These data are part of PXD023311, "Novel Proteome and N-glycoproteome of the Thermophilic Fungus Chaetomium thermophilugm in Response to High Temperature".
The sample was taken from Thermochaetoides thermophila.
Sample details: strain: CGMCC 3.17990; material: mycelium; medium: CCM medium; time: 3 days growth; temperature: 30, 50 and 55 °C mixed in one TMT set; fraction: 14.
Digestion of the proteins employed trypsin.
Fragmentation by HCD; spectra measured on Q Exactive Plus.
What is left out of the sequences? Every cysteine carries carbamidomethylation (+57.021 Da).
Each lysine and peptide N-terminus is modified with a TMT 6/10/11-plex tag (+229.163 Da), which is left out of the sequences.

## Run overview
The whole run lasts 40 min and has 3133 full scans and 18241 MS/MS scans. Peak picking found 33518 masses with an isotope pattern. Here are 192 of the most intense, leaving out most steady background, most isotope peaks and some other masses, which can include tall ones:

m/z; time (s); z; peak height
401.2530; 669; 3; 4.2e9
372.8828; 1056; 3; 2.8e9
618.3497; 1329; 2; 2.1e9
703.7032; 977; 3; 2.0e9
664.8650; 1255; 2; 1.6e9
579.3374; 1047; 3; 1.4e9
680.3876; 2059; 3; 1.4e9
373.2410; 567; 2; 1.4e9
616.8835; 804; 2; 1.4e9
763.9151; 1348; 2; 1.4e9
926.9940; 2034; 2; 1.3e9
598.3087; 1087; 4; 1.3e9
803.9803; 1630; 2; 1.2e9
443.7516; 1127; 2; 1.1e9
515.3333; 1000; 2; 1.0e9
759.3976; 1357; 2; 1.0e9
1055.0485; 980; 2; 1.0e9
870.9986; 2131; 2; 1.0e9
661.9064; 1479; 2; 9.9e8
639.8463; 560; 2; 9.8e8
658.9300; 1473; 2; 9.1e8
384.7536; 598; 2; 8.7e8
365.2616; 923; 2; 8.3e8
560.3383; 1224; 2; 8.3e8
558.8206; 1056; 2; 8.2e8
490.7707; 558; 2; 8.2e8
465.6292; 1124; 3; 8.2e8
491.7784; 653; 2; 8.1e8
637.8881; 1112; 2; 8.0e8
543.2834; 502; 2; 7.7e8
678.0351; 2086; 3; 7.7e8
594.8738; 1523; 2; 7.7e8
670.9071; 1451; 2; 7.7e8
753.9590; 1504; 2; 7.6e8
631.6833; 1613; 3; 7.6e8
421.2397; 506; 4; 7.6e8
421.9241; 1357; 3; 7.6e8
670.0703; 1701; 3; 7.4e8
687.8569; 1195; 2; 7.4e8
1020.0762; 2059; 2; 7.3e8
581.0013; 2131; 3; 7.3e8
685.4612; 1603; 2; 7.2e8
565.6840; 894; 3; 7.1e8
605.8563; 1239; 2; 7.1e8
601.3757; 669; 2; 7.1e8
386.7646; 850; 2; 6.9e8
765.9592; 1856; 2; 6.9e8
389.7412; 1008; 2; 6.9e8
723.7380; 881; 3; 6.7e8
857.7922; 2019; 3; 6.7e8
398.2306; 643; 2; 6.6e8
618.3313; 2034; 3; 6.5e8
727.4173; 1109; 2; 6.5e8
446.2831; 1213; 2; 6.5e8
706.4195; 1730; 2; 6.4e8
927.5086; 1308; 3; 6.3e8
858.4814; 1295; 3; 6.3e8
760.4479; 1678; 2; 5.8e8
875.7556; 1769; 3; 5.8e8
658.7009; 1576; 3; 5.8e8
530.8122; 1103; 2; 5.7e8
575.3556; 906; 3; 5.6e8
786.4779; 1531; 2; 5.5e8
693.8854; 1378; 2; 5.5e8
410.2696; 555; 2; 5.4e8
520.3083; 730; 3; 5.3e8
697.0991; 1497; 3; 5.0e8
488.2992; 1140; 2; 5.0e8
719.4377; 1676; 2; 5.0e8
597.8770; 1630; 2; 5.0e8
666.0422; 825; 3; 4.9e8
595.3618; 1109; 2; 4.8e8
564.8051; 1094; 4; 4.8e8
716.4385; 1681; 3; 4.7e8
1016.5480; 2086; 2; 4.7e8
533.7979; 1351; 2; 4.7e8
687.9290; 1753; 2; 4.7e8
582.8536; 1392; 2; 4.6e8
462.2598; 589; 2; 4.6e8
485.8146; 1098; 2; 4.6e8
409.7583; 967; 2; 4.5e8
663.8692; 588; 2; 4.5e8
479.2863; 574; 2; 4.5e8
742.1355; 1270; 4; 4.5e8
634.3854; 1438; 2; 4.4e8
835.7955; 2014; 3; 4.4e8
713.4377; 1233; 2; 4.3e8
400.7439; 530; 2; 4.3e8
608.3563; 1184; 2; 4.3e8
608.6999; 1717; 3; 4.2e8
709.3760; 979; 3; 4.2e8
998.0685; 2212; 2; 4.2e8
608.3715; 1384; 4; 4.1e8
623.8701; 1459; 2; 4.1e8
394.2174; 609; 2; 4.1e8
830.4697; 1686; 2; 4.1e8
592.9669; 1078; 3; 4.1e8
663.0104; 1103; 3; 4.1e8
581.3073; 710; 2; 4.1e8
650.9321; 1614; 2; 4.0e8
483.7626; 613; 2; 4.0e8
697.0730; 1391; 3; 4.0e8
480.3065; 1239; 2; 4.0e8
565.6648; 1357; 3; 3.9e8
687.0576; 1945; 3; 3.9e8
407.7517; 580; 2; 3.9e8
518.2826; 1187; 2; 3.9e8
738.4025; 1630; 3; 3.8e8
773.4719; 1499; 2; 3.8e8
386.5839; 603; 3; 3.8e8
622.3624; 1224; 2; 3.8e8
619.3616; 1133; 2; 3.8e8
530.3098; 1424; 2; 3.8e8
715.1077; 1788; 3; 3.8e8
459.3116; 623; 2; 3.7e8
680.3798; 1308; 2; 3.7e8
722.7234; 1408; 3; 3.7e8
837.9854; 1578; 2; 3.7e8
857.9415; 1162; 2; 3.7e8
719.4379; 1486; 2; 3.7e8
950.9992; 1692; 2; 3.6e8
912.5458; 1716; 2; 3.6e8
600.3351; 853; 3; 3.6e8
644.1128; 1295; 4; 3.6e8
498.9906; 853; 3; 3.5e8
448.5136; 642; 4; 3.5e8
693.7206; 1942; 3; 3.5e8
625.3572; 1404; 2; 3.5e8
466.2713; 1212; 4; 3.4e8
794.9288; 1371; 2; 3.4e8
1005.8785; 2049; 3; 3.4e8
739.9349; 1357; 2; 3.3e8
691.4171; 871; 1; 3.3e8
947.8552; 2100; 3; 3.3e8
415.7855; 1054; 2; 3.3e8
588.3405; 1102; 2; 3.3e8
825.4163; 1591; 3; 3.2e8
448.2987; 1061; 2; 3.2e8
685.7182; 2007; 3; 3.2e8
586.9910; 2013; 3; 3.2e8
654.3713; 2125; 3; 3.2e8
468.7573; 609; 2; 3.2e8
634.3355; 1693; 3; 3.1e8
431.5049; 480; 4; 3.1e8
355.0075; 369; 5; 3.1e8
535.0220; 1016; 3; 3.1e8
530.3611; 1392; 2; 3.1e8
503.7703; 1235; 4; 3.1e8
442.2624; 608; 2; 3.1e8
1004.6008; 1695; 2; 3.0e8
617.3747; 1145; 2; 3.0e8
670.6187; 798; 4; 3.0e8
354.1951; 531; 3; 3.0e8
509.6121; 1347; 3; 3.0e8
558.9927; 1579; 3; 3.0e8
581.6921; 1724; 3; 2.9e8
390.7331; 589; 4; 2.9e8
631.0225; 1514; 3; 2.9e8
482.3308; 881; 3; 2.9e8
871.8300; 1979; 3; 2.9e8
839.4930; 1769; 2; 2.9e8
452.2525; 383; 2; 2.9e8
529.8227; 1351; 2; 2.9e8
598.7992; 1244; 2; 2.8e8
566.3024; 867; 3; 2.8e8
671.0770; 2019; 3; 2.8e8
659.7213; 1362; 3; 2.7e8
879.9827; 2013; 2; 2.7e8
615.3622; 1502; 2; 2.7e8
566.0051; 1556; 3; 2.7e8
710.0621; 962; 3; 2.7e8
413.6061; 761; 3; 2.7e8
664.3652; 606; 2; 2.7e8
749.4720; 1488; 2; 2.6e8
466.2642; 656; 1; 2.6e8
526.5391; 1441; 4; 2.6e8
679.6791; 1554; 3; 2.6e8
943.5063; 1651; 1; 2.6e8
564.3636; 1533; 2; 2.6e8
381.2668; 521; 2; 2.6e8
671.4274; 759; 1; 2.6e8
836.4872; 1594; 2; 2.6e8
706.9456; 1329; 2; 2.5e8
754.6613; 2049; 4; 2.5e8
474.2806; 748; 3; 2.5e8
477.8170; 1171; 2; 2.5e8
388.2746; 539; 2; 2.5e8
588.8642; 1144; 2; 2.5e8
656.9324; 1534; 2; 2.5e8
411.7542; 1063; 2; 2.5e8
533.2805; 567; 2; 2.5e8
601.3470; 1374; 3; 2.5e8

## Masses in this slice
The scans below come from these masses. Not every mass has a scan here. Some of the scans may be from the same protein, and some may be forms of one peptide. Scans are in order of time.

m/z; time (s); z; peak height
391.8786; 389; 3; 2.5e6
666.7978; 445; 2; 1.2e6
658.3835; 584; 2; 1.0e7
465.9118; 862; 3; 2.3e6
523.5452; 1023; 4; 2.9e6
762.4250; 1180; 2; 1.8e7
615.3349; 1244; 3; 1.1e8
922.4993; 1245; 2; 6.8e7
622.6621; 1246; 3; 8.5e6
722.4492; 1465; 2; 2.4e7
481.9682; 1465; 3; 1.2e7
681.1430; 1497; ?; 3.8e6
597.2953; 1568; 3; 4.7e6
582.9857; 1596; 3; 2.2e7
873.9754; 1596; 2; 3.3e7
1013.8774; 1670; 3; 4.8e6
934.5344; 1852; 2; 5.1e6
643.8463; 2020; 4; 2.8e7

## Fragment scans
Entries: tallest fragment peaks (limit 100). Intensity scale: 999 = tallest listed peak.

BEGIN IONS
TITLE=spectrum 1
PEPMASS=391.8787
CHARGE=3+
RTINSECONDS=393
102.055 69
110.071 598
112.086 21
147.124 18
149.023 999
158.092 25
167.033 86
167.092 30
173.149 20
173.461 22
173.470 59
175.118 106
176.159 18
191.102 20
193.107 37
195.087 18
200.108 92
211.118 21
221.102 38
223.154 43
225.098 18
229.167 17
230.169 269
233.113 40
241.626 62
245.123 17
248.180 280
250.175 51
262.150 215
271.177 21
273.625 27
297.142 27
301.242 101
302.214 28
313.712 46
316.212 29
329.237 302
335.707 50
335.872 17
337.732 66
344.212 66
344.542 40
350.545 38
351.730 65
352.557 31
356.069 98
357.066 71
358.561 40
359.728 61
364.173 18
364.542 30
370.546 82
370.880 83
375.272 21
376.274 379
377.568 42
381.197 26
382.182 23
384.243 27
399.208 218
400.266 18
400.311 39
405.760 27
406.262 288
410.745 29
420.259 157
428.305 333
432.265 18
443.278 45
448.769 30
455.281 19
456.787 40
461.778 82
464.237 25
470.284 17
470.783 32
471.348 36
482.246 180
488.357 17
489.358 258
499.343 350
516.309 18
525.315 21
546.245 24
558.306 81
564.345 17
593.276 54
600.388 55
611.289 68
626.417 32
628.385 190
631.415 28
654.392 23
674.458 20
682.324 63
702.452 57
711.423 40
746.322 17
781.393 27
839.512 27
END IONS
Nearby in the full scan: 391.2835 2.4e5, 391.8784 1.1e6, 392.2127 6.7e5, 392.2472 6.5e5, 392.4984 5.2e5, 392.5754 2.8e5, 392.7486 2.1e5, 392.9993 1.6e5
Matched peaks: y1 +R (175.118); y2 +S (262.150); y3 +H (399.208); y3^2 (200.108); y4 +M[Oxidation] (546.245); y4^2 (273.625); y6 +AE (746.322); b1 +V (329.237); b2 +V (428.305); b3 +A (499.343); b4 +E (628.385); y1-NH3 (158.092); y2-NH3 (245.123); y3-H2O (381.197); y3-NH3 (382.182); y3-H2O^2 (191.102); y4-CH4SO (482.246); y4-CH4SO^2 (241.626); y5-CH4SO (611.289); y6-CH4SO (682.324); y7-CH4SO (781.393); b5-CH4SO (711.423); a1 (301.242); a2 (400.311); a3 (471.348); a4 (600.388); precursor-CH4SO^3 (370.546); imm. E (102.055); imm. H (110.071); imm. R-NH3 (112.086); whole tag (230.169); precursor-CH4SO^3 iso1 (370.880)
Interpretation: VVAEM[Oxidation]HSR (prob. 0.99)

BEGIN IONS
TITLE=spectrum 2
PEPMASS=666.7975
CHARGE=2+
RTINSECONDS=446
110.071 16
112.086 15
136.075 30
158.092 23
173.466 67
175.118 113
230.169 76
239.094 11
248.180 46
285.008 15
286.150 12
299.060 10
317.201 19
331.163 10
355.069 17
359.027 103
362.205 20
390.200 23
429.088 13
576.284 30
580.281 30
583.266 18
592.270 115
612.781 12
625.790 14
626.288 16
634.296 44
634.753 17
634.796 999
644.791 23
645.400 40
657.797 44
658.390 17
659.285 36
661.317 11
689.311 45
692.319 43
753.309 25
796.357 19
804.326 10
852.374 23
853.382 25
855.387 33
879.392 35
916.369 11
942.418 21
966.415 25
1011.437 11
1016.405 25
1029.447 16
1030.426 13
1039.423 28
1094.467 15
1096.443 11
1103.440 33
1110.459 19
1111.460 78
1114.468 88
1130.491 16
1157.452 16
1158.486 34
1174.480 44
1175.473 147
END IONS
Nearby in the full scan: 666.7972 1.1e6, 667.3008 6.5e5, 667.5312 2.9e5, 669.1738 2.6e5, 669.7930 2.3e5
Matched peaks: y1 +R (175.118); y4 +YNQ (580.281); y6 +SE (796.357); b1 +C (390.200); b4 +M[Oxidation]SE (753.309); b5 +Y (916.369); b6 +N (1030.426); b7 +Q (1158.486); y1-NH3 (158.092); y2-NH3 (286.150); y7-CH4SO (879.392); b4-CH4SO (689.311); b5-CH4SO (852.374); b6-CH4SO (966.415); a1 (362.205); precursor-CH4SO^2 (634.796); precursor-H2O^2 (657.797); imm. R-NH3 (112.086); imm. Y (136.075); whole tag (230.169)
Interpretation: CM[Oxidation]SEYNQR (prob. 0.90)

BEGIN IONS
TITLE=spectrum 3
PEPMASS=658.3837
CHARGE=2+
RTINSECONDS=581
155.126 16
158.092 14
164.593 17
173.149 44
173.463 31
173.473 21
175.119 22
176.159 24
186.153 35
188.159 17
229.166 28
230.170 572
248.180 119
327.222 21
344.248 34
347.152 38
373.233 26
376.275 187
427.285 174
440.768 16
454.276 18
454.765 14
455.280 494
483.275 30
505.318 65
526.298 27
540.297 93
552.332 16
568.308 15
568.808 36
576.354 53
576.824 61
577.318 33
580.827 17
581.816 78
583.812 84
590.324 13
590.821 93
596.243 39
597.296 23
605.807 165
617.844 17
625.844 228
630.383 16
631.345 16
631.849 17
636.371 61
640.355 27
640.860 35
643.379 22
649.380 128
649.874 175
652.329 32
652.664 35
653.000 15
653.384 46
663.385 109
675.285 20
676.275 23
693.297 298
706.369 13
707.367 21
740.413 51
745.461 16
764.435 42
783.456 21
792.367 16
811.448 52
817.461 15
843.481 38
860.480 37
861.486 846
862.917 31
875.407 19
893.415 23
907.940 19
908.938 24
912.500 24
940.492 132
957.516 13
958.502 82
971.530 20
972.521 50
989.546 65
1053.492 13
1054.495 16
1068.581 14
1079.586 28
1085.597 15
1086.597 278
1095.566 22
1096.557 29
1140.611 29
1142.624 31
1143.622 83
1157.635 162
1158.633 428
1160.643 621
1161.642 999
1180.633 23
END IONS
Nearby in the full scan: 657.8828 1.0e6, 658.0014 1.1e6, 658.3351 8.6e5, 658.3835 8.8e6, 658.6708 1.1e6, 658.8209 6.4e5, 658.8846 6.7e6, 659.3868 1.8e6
Matched peaks: y1 +K (376.275); y2 +E (505.318); y3 +A (576.354); y4 +S (663.385); y5 +T (764.435); y6 +P (861.486); y7 +Q (989.546); b1 +P (327.222); b2 +Q (455.280); b3 +P (552.332); b4 +T (653.384); b5 +S (740.413); b6 +A (811.448); b7 +E (940.492); y6-H2O (843.481); y7-H2O (971.530); y7-NH3 (972.521); a2 (427.285); a6 (783.456); a7 (912.500); precursor-H2O^2 (649.380); precursor-NH3^2 (649.874); whole tag (230.170)
Interpretation: PQPTSAEK (prob. 0.99)

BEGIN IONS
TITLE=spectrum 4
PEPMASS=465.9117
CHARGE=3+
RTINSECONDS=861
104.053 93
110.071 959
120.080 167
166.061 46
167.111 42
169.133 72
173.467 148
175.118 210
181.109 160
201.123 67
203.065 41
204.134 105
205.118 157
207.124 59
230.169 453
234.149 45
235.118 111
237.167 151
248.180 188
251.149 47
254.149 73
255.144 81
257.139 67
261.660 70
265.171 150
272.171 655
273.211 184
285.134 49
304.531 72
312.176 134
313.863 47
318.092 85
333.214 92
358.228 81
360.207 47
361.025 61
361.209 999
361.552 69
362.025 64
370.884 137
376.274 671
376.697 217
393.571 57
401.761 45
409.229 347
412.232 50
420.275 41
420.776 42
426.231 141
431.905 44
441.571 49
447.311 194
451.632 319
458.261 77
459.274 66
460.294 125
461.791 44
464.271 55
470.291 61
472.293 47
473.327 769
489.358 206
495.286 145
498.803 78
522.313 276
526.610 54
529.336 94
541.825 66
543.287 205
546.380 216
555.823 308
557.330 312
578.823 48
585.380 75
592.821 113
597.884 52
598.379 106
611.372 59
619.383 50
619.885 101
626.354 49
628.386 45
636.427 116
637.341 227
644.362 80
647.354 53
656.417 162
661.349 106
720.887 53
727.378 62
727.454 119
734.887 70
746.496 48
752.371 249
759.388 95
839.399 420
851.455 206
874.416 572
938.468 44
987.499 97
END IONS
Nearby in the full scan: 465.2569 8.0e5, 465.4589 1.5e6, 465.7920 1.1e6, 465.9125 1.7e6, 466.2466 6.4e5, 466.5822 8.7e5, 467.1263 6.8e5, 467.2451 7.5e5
Matched peaks: y1 +R (175.118); y2 +P (272.171); y3 +H (409.229); y3^2 (205.118); y4 +L (522.313); y4^2 (261.660); y5 +D (637.341); y6 +D (752.371); y7 +S (839.399); y8 +V (938.468); b1 +M (361.209); b2 +P (458.261); b3 +V (557.330); b4 +S (644.362); b5 +D (759.388); b6 +D (874.416); b7 +L (987.499); y2-NH3 (255.144); b4-H2O (626.354); a1 (333.214); a3 (529.336); int SD (203.065); int HP-CO (207.124); int HP (235.118); int LH (251.149); int SDD (318.092); imm. M (104.053); imm. H (110.071); whole tag (230.169)
Interpretation: MPVSDDLHPR (prob. 0.99)

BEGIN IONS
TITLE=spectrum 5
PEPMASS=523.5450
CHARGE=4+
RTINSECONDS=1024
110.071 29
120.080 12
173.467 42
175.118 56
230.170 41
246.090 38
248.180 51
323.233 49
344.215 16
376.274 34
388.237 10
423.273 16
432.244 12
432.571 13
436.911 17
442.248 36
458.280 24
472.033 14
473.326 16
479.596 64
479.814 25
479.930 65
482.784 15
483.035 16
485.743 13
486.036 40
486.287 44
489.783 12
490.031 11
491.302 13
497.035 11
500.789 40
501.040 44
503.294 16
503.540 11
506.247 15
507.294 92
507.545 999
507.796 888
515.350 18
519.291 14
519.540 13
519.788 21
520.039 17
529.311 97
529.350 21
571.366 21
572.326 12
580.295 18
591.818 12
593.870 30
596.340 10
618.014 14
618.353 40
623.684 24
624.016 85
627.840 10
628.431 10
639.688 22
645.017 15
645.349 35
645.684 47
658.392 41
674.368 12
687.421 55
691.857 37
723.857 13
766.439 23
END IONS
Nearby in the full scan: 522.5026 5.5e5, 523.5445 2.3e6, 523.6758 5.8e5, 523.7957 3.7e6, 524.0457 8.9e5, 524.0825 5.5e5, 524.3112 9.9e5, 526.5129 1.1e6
Matched peaks: y1 +R (175.118); y3^2 +LK (323.233); y5^2 +AE (423.273); y6^2 +L (479.814); y7^2 +V (529.350); y8^2 +E (593.870); y9^2 +E (658.392); y10^3 +R (491.302); y11^3 +N (529.311); y12^3 +E (572.326); b2 +M[Oxidation]E (506.247); b10^2 (723.857); b12^3 +LK (639.688); y2-NH3 (515.350); y3-NH3 (628.431); b2-CH4SO (442.248); precursor-CH4SO^4 (507.545); precursor-NH3^4 (519.291); whole tag (230.170); precursor-CH4SO^4 iso1 (507.796); precursor-NH3^4 iso1 (519.540); precursor-NH3^4 iso2 (519.788); precursor-NH3^4 iso3 (520.039)
Interpretation: M[Oxidation]ENREEVLAELKR (prob. 0.90)

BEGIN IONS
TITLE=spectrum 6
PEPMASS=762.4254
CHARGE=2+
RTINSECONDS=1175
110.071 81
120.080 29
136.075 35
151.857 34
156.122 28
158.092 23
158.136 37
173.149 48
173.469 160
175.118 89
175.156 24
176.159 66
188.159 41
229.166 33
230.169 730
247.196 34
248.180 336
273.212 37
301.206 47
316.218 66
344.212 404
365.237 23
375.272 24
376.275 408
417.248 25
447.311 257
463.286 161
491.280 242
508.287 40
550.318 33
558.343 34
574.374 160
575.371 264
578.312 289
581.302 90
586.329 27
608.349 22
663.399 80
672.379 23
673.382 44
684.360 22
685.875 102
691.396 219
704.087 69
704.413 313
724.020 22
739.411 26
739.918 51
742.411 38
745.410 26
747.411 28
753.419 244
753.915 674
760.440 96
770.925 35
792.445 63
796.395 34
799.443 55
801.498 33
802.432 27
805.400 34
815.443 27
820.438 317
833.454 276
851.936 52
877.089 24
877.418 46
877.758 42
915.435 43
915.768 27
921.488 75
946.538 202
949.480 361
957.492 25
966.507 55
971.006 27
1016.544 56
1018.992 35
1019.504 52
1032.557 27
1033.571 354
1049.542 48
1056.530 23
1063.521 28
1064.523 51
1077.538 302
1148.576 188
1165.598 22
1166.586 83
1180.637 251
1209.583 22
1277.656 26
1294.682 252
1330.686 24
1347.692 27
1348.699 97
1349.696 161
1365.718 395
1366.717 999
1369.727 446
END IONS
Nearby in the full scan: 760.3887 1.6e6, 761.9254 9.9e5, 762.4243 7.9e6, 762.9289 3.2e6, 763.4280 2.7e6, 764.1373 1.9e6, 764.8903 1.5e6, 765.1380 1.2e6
Matched peaks: y1 +K (376.275); y2 +A (447.311); y3 +Q (575.371); y4 +E (704.413); y5 +E (833.454); y6 +L (946.538); y7 +S (1033.571); y8 +F (1180.637); b1 +N (344.212); b2 +F (491.280); b3 +S (578.312); b4 +L (691.396); b5 +E (820.438); b6 +E (949.480); b7 +Q (1077.538); b8 +A (1148.576); y3-NH3 (558.343); y5-H2O (815.443); y7-NH3 (1016.544); y7-H2O^2 (508.287); b4-H2O (673.382); b5-H2O (802.432); a1 (316.218); a2 (463.286); a3 (550.318); a4 (663.399); a5 (792.445); a6 (921.488); a7 (1049.542); precursor-H2O^2 (753.419); precursor-NH3^2 (753.915); imm. F (120.080); whole tag (230.169)
Interpretation: NFSLEEQAK (prob. 0.99)

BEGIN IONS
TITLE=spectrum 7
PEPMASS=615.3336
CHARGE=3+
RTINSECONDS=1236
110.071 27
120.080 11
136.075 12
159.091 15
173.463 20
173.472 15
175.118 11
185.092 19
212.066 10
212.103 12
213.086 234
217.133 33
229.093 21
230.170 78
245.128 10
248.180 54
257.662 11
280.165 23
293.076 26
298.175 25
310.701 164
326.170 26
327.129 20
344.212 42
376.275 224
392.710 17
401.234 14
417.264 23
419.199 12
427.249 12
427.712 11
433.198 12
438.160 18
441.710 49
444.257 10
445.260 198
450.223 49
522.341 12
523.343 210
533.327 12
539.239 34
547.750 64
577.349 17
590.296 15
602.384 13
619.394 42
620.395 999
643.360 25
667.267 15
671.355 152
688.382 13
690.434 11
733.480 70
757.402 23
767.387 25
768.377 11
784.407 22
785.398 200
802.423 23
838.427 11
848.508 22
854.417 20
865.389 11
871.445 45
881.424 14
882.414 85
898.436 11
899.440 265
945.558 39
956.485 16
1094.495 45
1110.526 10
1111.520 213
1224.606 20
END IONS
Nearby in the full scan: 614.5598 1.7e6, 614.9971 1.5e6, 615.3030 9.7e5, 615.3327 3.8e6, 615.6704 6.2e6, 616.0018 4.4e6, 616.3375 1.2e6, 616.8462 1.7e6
Matched peaks: y1 +K (376.275); y2 +F (523.343); y3 +P (620.395); y3^2 (310.701); y4 +I (733.480); y5 +D (848.508); y6 +P (945.558); b1 +N (344.212); b2 +T (445.260); b4 +PE (671.355); b5 +N (785.398); b6 +N (899.440); b8 +PD (1111.520); b9 +I (1224.606); y3-H2O (602.384); b2-H2O (427.249); b5-H2O (767.387); b5-NH3 (768.377); b6-H2O (881.424); b6-NH3 (882.414); b8-NH3 (1094.495); a2 (417.264); a4 (643.360); a5 (757.402); a6 (871.445); int PD-CO (185.092); int NP (212.103); int PD (213.086); int PF-CO (217.133); int NN (229.093); int PF (245.128); int PDI (326.170); int NPD (327.129); int PENNPD (667.267); imm. F (120.080); whole tag (230.170)
Interpretation: NTPENNPDIPFK (prob. 0.99)

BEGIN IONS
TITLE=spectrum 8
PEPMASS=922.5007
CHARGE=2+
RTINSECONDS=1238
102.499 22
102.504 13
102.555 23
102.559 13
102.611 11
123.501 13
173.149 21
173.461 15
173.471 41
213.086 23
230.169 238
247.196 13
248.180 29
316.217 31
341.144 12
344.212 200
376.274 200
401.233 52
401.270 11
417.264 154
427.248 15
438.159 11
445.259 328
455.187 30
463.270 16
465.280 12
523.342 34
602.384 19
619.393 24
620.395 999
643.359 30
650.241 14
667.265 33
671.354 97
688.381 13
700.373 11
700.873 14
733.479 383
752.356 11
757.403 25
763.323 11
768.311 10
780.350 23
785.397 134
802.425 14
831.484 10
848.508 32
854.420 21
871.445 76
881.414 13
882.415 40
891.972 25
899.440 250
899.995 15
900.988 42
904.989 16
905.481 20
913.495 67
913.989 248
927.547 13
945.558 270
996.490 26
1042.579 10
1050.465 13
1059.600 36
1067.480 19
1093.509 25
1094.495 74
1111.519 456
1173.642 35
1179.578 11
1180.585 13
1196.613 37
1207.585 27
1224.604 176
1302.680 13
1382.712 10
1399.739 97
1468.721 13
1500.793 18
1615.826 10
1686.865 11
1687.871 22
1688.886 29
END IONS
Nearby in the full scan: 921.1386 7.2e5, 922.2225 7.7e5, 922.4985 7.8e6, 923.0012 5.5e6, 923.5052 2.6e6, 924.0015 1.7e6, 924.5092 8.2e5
Same neutral mass as scan 7, at another charge and at about the same time. The peaks in common include scan 7's b8, b9, y1, y2, y3, y4, y5 and y6.
Matched peaks: y1 +K (376.274); y2 +F (523.342); y3 +P (620.395); y4 +I (733.479); y5 +D (848.508); y6 +P (945.558); y7 +N (1059.600); y8 +N (1173.642); y9 +E (1302.680); y10 +P (1399.739); y10^2 (700.373); y11 +T (1500.793); b1 +N (344.212); b2 +T (445.259); b4 +PE (671.354); b5 +N (785.397); b6 +N (899.440); b7 +P (996.490); b8 +D (1111.519); b9 +I (1224.604); b11 +PF (1468.721); y3-H2O (602.384); y5-NH3 (831.484); y6-H2O (927.547); y7-NH3 (1042.579); y10-NH3 (1382.712); b2-H2O (427.248); b6-NH3 (882.415); b8-H2O (1093.509); b8-NH3 (1094.495); b9-NH3 (1207.585); a1 (316.217); a2 (417.264); a4 (643.359); a5 (757.403); a6 (871.445); a9 (1196.613); precursor-H2O^2 (913.495); precursor-NH3^2 (913.989); int PD (213.086); int PEN (341.144); int PENN (455.187); int PENNPD (667.265); whole tag (230.169); y10^2 iso1 (700.873)
Interpretation: NTPENNPDIPFK (prob. 0.99)

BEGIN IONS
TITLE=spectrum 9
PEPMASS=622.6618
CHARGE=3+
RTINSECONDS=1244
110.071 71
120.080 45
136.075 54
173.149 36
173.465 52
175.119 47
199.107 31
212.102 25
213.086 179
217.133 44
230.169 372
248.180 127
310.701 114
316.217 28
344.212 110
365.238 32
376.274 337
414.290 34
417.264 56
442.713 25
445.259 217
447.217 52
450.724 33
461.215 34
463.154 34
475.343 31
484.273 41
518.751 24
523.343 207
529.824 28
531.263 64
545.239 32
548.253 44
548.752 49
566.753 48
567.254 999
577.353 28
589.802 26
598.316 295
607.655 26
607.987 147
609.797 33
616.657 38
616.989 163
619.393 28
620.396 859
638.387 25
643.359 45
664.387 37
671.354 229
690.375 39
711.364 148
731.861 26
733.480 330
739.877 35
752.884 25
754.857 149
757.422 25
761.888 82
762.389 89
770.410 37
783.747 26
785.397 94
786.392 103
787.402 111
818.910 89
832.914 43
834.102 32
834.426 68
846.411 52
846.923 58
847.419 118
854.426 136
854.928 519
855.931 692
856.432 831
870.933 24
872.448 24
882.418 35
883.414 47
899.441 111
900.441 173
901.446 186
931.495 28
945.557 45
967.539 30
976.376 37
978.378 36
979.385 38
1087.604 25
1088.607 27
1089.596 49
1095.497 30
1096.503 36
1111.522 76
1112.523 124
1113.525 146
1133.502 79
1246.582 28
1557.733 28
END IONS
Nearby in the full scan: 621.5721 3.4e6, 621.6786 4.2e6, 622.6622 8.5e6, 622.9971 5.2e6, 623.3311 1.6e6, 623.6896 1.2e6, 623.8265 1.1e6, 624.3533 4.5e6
Compared with scan 8, this peptide measures about 21.98 Da heavier. The peaks in common include that scan's b2, b4, b5, b6, y1, y2, y3 and y4. Shifted by that mass, divided by the ion's charge: that scan's b8 to 1133.502, b9 to 1246.582, y6 to 967.539, y10^2 to 711.364.
Matched peaks: y1 +K (376.274); y2 +F (523.343); y3 +P (620.396); y3^2 (310.701); y4 +I (733.480); y6 +PD[Cation:Na] (967.539); y6^2 (484.273); y8^2 +NN (598.316); y10^2 +PE (711.364); y11^2 +T (761.888); b1 +N (344.212); b2 +T (445.259); b4 +PE (671.354); b5 +N (785.397); b6 +N (899.441); b8 +PD[Cation:Na] (1133.502); b9 +I (1246.582); y8-NH3^2 (589.802); y11-H2O^2 (752.884); b6-NH3 (882.418); a1 (316.217); a2 (417.264); a4 (643.359); precursor-H2O^3 (616.657); precursor-NH3^3 (616.989); int NNPD[Cation:Na] (463.154); imm. F (120.080); whole tag (230.169); y11^2 iso1 (762.389)
Interpretation: NTPENNPDIPFK with a sodium ion in place of a proton (+21.982 Da) (unlocalised) (prob. 0.90)

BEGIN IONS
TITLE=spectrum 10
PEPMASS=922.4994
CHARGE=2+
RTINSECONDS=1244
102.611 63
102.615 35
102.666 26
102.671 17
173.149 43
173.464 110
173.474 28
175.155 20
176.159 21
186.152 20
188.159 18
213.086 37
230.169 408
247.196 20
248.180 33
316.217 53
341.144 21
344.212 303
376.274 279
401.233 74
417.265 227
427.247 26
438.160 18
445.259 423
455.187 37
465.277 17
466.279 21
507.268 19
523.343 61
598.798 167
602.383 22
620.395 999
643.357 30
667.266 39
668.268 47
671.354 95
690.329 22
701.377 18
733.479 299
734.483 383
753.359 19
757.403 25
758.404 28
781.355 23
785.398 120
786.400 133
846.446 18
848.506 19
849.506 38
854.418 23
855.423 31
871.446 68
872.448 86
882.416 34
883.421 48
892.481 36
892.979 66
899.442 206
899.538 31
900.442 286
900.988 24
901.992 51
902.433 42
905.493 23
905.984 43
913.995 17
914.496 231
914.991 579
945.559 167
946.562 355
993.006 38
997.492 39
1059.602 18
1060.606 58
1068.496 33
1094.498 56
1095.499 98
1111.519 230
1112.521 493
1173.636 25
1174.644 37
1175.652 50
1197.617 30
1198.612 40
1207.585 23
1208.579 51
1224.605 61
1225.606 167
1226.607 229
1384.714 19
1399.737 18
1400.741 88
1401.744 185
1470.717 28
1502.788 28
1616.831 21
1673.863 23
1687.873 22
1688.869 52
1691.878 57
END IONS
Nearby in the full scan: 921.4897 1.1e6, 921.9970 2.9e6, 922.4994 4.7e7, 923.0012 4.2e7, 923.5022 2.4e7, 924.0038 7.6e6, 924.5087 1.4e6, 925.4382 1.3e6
Same precursor as scan 8 and at about the same time. Shared peaks include scan 8's y2, y3, y4, y5, y6, y7, y8 and y10.
Matched peaks: y1 +K (376.274); y2 +F (523.343); y3 +P (620.395); y4 +I (733.479); y5 +D (848.506); y6 +P (945.559); y7 +N (1059.602); y8 +N (1173.636); y10 +PE (1399.737); b1 +N (344.212); b2 +T (445.259); b4 +PE (671.354); b5 +N (785.398); b6 +N (899.442); b8 +PD (1111.519); b9 +I (1224.605); y3-H2O (602.383); b2-H2O (427.247); b6-NH3 (882.416); b8-NH3 (1094.498); b9-NH3 (1207.585); a1 (316.217); a2 (417.265); a4 (643.357); a5 (757.403); a6 (871.446); int PEN (341.144); int PENN (455.187); int PENNPD (667.266); whole tag (230.169)
Interpretation: NTPENNPDIPFK (prob. 0.99)

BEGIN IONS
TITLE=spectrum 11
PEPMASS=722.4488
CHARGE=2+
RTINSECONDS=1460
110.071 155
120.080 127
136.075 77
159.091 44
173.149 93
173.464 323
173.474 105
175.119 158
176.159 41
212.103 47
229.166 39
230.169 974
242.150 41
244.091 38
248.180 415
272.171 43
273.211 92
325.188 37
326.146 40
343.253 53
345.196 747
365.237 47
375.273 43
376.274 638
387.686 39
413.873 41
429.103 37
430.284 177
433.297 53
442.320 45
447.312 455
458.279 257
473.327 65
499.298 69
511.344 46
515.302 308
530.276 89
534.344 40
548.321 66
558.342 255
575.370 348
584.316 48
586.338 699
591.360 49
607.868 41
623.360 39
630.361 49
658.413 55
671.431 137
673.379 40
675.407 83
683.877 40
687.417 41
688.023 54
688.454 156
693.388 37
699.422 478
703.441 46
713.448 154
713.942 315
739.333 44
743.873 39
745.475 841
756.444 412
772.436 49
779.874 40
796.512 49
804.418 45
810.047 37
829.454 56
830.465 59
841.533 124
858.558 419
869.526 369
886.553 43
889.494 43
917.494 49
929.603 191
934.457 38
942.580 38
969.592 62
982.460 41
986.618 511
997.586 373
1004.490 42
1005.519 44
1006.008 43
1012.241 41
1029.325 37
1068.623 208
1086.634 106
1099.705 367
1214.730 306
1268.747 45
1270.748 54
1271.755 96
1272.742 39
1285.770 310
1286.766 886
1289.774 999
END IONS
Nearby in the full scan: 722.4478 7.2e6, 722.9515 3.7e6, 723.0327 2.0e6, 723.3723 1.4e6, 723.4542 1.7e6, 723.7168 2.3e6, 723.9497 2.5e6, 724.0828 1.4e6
Matched peaks: y1 +K (376.274); y2 +A (447.312); y3 +Q (575.370); y4 +L (688.454); y5 +G (745.475); y6 +L (858.558); y7 +A (929.603); y8 +G (986.618); y9 +L (1099.705); b1 +D (345.196); b2 +L (458.279); b3 +G (515.302); b4 +A (586.338); b5 +L (699.422); b6 +G (756.444); b7 +L (869.526); b8 +Q (997.586); b9 +A (1068.623); y3-NH3 (558.342); y4-NH3 (671.431); y6-NH3 (841.533); y8-NH3 (969.592); a2 (430.284); precursor-H2O^2 (713.448); precursor-NH3^2 (713.942); int LQ (242.150); whole tag (230.169)
Interpretation: DLGALGLQAK (prob. 0.99)

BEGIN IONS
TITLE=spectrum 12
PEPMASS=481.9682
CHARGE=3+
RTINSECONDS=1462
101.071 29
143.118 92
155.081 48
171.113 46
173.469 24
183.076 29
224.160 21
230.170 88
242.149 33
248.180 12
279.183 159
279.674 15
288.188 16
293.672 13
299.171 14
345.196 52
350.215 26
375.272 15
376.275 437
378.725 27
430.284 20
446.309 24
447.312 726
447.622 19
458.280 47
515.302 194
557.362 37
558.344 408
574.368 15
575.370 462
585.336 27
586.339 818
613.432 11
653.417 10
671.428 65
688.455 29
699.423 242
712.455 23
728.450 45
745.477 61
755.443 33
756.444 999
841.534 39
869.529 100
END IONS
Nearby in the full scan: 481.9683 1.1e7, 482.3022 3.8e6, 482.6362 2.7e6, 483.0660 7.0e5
The same neutral mass as scan 11, in a different charge state and at about the same time. Recurring here: that scan's b5, b6, b7, y1, y2, y3, y4 and y5.
Matched peaks: y1 +K (376.275); y2 +A (447.312); y2^2 (224.160); y3 +Q (575.370); y3^2 (288.188); y4 +L (688.455); y5 +G (745.477); b1 +D (345.196); b2 +L (458.280); b3 +G (515.302); b4 +A (586.339); b5 +L (699.423); b6 +G (756.444); b7 +L (869.529); y3-H2O (557.362); y3-NH3 (558.344); y3-NH3^2 (279.674); y4-NH3 (671.428); y5-NH3 (728.450); y6-NH3 (841.534); a2 (430.284); int LG-CO (143.118); int LG (171.113); int LQ (242.149); int GLQ (299.171); imm. Q (101.071); whole tag (230.170)
Interpretation: DLGALGLQAK (prob. 0.99)

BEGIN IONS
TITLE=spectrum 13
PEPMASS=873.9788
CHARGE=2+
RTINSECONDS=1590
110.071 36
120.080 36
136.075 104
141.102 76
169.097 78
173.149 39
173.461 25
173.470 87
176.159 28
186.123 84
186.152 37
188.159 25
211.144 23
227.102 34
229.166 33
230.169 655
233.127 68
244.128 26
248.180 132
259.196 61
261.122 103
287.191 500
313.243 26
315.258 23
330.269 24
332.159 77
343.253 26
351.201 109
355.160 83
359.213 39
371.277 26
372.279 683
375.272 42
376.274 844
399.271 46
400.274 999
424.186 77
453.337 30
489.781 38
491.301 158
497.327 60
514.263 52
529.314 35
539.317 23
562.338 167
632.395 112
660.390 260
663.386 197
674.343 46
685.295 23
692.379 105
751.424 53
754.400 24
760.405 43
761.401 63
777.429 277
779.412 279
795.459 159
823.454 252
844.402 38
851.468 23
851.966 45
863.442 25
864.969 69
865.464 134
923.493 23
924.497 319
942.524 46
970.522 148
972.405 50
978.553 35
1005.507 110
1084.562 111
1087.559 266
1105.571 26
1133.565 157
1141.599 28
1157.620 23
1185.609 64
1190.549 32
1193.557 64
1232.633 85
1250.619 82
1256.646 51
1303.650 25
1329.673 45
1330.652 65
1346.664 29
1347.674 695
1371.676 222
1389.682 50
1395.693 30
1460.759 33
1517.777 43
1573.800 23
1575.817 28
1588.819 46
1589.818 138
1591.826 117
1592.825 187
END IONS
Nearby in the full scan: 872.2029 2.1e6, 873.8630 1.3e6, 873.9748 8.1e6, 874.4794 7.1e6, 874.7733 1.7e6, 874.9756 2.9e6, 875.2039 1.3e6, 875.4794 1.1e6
Matched peaks: y1 +K (376.274); y2 +D (491.301); y3 +A (562.338); y4 +T (663.386); y5 +N (777.429); y6 +F (924.497); y7 +Y (1087.559); y8 +Y (1250.619); y9 +P (1347.674); y9^2 (674.343); y10 +L (1460.759); b1 +G (287.191); b2 +L (400.274); b3 +P (497.327); b4 +Y (660.390); b5 +Y (823.454); b6 +F (970.522); b7 +N (1084.562); b8 +T (1185.609); b9 +A (1256.646); b10 +D (1371.676); y5-NH3 (760.405); y9-H2O (1329.673); y9-NH3 (1330.652); a1 (259.196); a2 (372.279); a4 (632.395); a5 (795.459); a6 (942.524); a8 (1157.620); precursor-H2O^2 (864.969); precursor-NH3^2 (865.464); int LP (211.144); int PY-CO (233.127); int PY (261.122); int PYY (424.186); int PYYFN (685.295); imm. F (120.080); imm. Y (136.075); whole tag (230.169)
Interpretation: GLPYYFNTADK (prob. 0.99)

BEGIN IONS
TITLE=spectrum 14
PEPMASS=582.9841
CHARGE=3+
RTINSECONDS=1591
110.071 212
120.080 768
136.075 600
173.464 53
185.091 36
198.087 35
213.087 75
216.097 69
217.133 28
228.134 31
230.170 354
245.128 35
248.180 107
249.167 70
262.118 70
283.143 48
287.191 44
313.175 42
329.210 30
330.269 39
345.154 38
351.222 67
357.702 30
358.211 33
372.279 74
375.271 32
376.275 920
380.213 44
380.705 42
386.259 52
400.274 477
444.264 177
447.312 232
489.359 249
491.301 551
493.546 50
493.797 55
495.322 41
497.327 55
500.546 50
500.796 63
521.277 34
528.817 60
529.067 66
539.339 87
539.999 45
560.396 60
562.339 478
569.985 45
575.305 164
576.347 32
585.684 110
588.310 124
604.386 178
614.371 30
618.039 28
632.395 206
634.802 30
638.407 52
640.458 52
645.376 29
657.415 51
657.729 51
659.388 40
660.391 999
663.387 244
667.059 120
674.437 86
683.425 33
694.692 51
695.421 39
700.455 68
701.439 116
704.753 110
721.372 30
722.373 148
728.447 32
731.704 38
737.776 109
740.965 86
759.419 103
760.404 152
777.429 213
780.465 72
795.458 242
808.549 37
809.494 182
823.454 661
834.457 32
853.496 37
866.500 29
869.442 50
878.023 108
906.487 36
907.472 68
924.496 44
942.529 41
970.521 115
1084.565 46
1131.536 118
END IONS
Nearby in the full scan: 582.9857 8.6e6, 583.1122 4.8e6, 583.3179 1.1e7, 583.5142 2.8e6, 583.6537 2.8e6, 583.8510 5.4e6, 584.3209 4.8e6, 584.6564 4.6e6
Same neutral mass as scan 13, in a different charge state and at about the same time. Recurring here: that scan's b6, b7, y1, y2, y3, y4, y5 and y6.
Matched peaks: y1 +K (376.275); y2 +D (491.301); y3 +A (562.339); y4 +T (663.387); y5 +N (777.429); y6 +F (924.496); b1 +G (287.191); b2 +L (400.274); b3 +P (497.327); b4 +Y (660.391); b5 +Y (823.454); b6 +F (970.521); b7 +N (1084.565); y4-H2O (645.376); y5-H2O (759.419); y5-NH3 (760.404); y5-H2O^2 (380.213); y5-NH3^2 (380.705); y6-H2O (906.487); y6-NH3 (907.472); y10-NH3^2 (722.373); a2 (372.279); a4 (632.395); a5 (795.458); a6 (942.529); int NT-H2O (198.087); int NT (216.097); int FN (262.118); imm. F (120.080); imm. Y (136.075); whole tag (230.170)
Interpretation: GLPYYFNTADK (prob. 0.99)

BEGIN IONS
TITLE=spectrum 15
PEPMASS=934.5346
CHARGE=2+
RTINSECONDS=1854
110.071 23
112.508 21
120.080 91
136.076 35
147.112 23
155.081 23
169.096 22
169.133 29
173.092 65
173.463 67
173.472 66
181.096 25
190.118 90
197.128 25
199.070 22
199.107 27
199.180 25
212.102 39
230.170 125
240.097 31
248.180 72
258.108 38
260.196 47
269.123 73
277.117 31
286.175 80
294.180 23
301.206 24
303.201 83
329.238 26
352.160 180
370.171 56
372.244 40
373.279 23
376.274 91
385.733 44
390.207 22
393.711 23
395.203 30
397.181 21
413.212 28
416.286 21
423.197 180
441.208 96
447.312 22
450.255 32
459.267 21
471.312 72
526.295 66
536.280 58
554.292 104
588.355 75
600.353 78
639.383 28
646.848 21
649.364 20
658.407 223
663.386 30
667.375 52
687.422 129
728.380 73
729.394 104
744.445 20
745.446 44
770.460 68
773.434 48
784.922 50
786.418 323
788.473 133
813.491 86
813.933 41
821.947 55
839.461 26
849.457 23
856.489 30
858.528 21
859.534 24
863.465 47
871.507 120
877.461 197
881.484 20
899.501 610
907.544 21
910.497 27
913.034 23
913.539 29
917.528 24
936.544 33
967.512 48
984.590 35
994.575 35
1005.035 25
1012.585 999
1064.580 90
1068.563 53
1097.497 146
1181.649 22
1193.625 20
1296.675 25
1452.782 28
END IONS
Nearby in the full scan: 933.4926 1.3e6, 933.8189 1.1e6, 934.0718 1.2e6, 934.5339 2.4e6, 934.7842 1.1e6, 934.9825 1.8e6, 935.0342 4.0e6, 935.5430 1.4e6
Matched peaks: no ion series assigned
Interpretation: not identified

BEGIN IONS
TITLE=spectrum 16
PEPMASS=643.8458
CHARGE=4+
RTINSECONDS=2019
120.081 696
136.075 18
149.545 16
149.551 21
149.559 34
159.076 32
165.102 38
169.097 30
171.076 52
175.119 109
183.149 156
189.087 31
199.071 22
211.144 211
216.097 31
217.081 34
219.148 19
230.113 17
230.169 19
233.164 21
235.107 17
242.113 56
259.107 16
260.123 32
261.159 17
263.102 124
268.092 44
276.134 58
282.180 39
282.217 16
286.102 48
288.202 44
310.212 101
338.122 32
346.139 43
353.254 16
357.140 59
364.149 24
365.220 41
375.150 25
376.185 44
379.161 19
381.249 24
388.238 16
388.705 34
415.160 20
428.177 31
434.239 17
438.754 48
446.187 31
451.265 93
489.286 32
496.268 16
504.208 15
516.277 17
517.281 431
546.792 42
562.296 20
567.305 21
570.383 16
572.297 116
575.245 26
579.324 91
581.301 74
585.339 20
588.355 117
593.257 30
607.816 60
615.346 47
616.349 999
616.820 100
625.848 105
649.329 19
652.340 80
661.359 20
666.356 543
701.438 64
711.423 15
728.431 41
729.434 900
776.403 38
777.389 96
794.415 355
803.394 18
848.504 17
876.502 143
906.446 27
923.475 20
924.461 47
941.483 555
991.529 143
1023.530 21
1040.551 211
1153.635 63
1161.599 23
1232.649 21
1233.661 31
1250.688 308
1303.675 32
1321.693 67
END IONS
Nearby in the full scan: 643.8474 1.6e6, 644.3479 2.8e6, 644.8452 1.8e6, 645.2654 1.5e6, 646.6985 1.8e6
Matched peaks: no ion series assigned
Interpretation: not identified

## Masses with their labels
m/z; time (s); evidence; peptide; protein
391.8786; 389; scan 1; VVAEM[Oxidation]HSR; Mitochondrial import inner membrane translocase subunit (G0SHW2)
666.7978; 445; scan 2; CM[Oxidation]SEYNQR; NIC96
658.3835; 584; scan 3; PQPTSAEK; Mitochondrial import inner membrane translocase subunit (G0SHW2)
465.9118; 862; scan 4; MPVSDDLHPR; RmlD-like substrate binding domain-containing protein (G0SAU5)
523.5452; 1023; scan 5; M[Oxidation]ENREEVLAELKR; RmlD-like substrate binding domain-containing protein (G0SAU5)
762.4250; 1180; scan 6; NFSLEEQAK; RmlD-like substrate binding domain-containing protein (G0SAU5)
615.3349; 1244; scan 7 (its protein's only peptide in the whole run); NTPENNPDIPFK; Uncharacterized protein (G0SDM6) (rests on one peptide)
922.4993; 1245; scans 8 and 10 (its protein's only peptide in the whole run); NTPENNPDIPFK; Uncharacterized protein (G0SDM6) (rests on one peptide)
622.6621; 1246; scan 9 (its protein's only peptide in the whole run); NTPENNPDIPFK, carrying a sodium ion in place of a proton (+21.982 Da) at an undetermined site; Uncharacterized protein (G0SDM6) (rests on one peptide)
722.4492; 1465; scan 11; DLGALGLQAK; NIC96
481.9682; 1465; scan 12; DLGALGLQAK; NIC96
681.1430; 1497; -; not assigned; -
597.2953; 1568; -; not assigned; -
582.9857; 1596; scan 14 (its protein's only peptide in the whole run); GLPYYFNTADK; Peptidyl-prolyl cis-trans isomerase (G0S3M2) (rests on one peptide)
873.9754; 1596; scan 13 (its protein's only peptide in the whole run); GLPYYFNTADK; Peptidyl-prolyl cis-trans isomerase (G0S3M2) (rests on one peptide)
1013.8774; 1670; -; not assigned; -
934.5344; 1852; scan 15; not assigned; -
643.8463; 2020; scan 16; not assigned; -

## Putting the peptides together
- Scans 1 and 3: 2 peptides of Mitochondrial import inner membrane translocase subunit (CTHT_0073580, G0SHW2, Chaetomium thermophilum). These scans cover residues 7-14 and 24-31 of its 89 residues.
- Scans 2, 11 and 12: 2 peptides of Nucleoporin NIC96 (NIC96, G0S024, Chaetomium thermophilum). These scans cover residues 208-217 and 611-618 of its 1112 residues.
- Scans 4, 5 and 6: 3 peptides of RmlD-like substrate binding domain-containing protein (CTHT_0047820, G0SAU5, Chaetomium thermophilum). These scans cover residues 44-56, 165-174 and 244-252 of its 299 residues.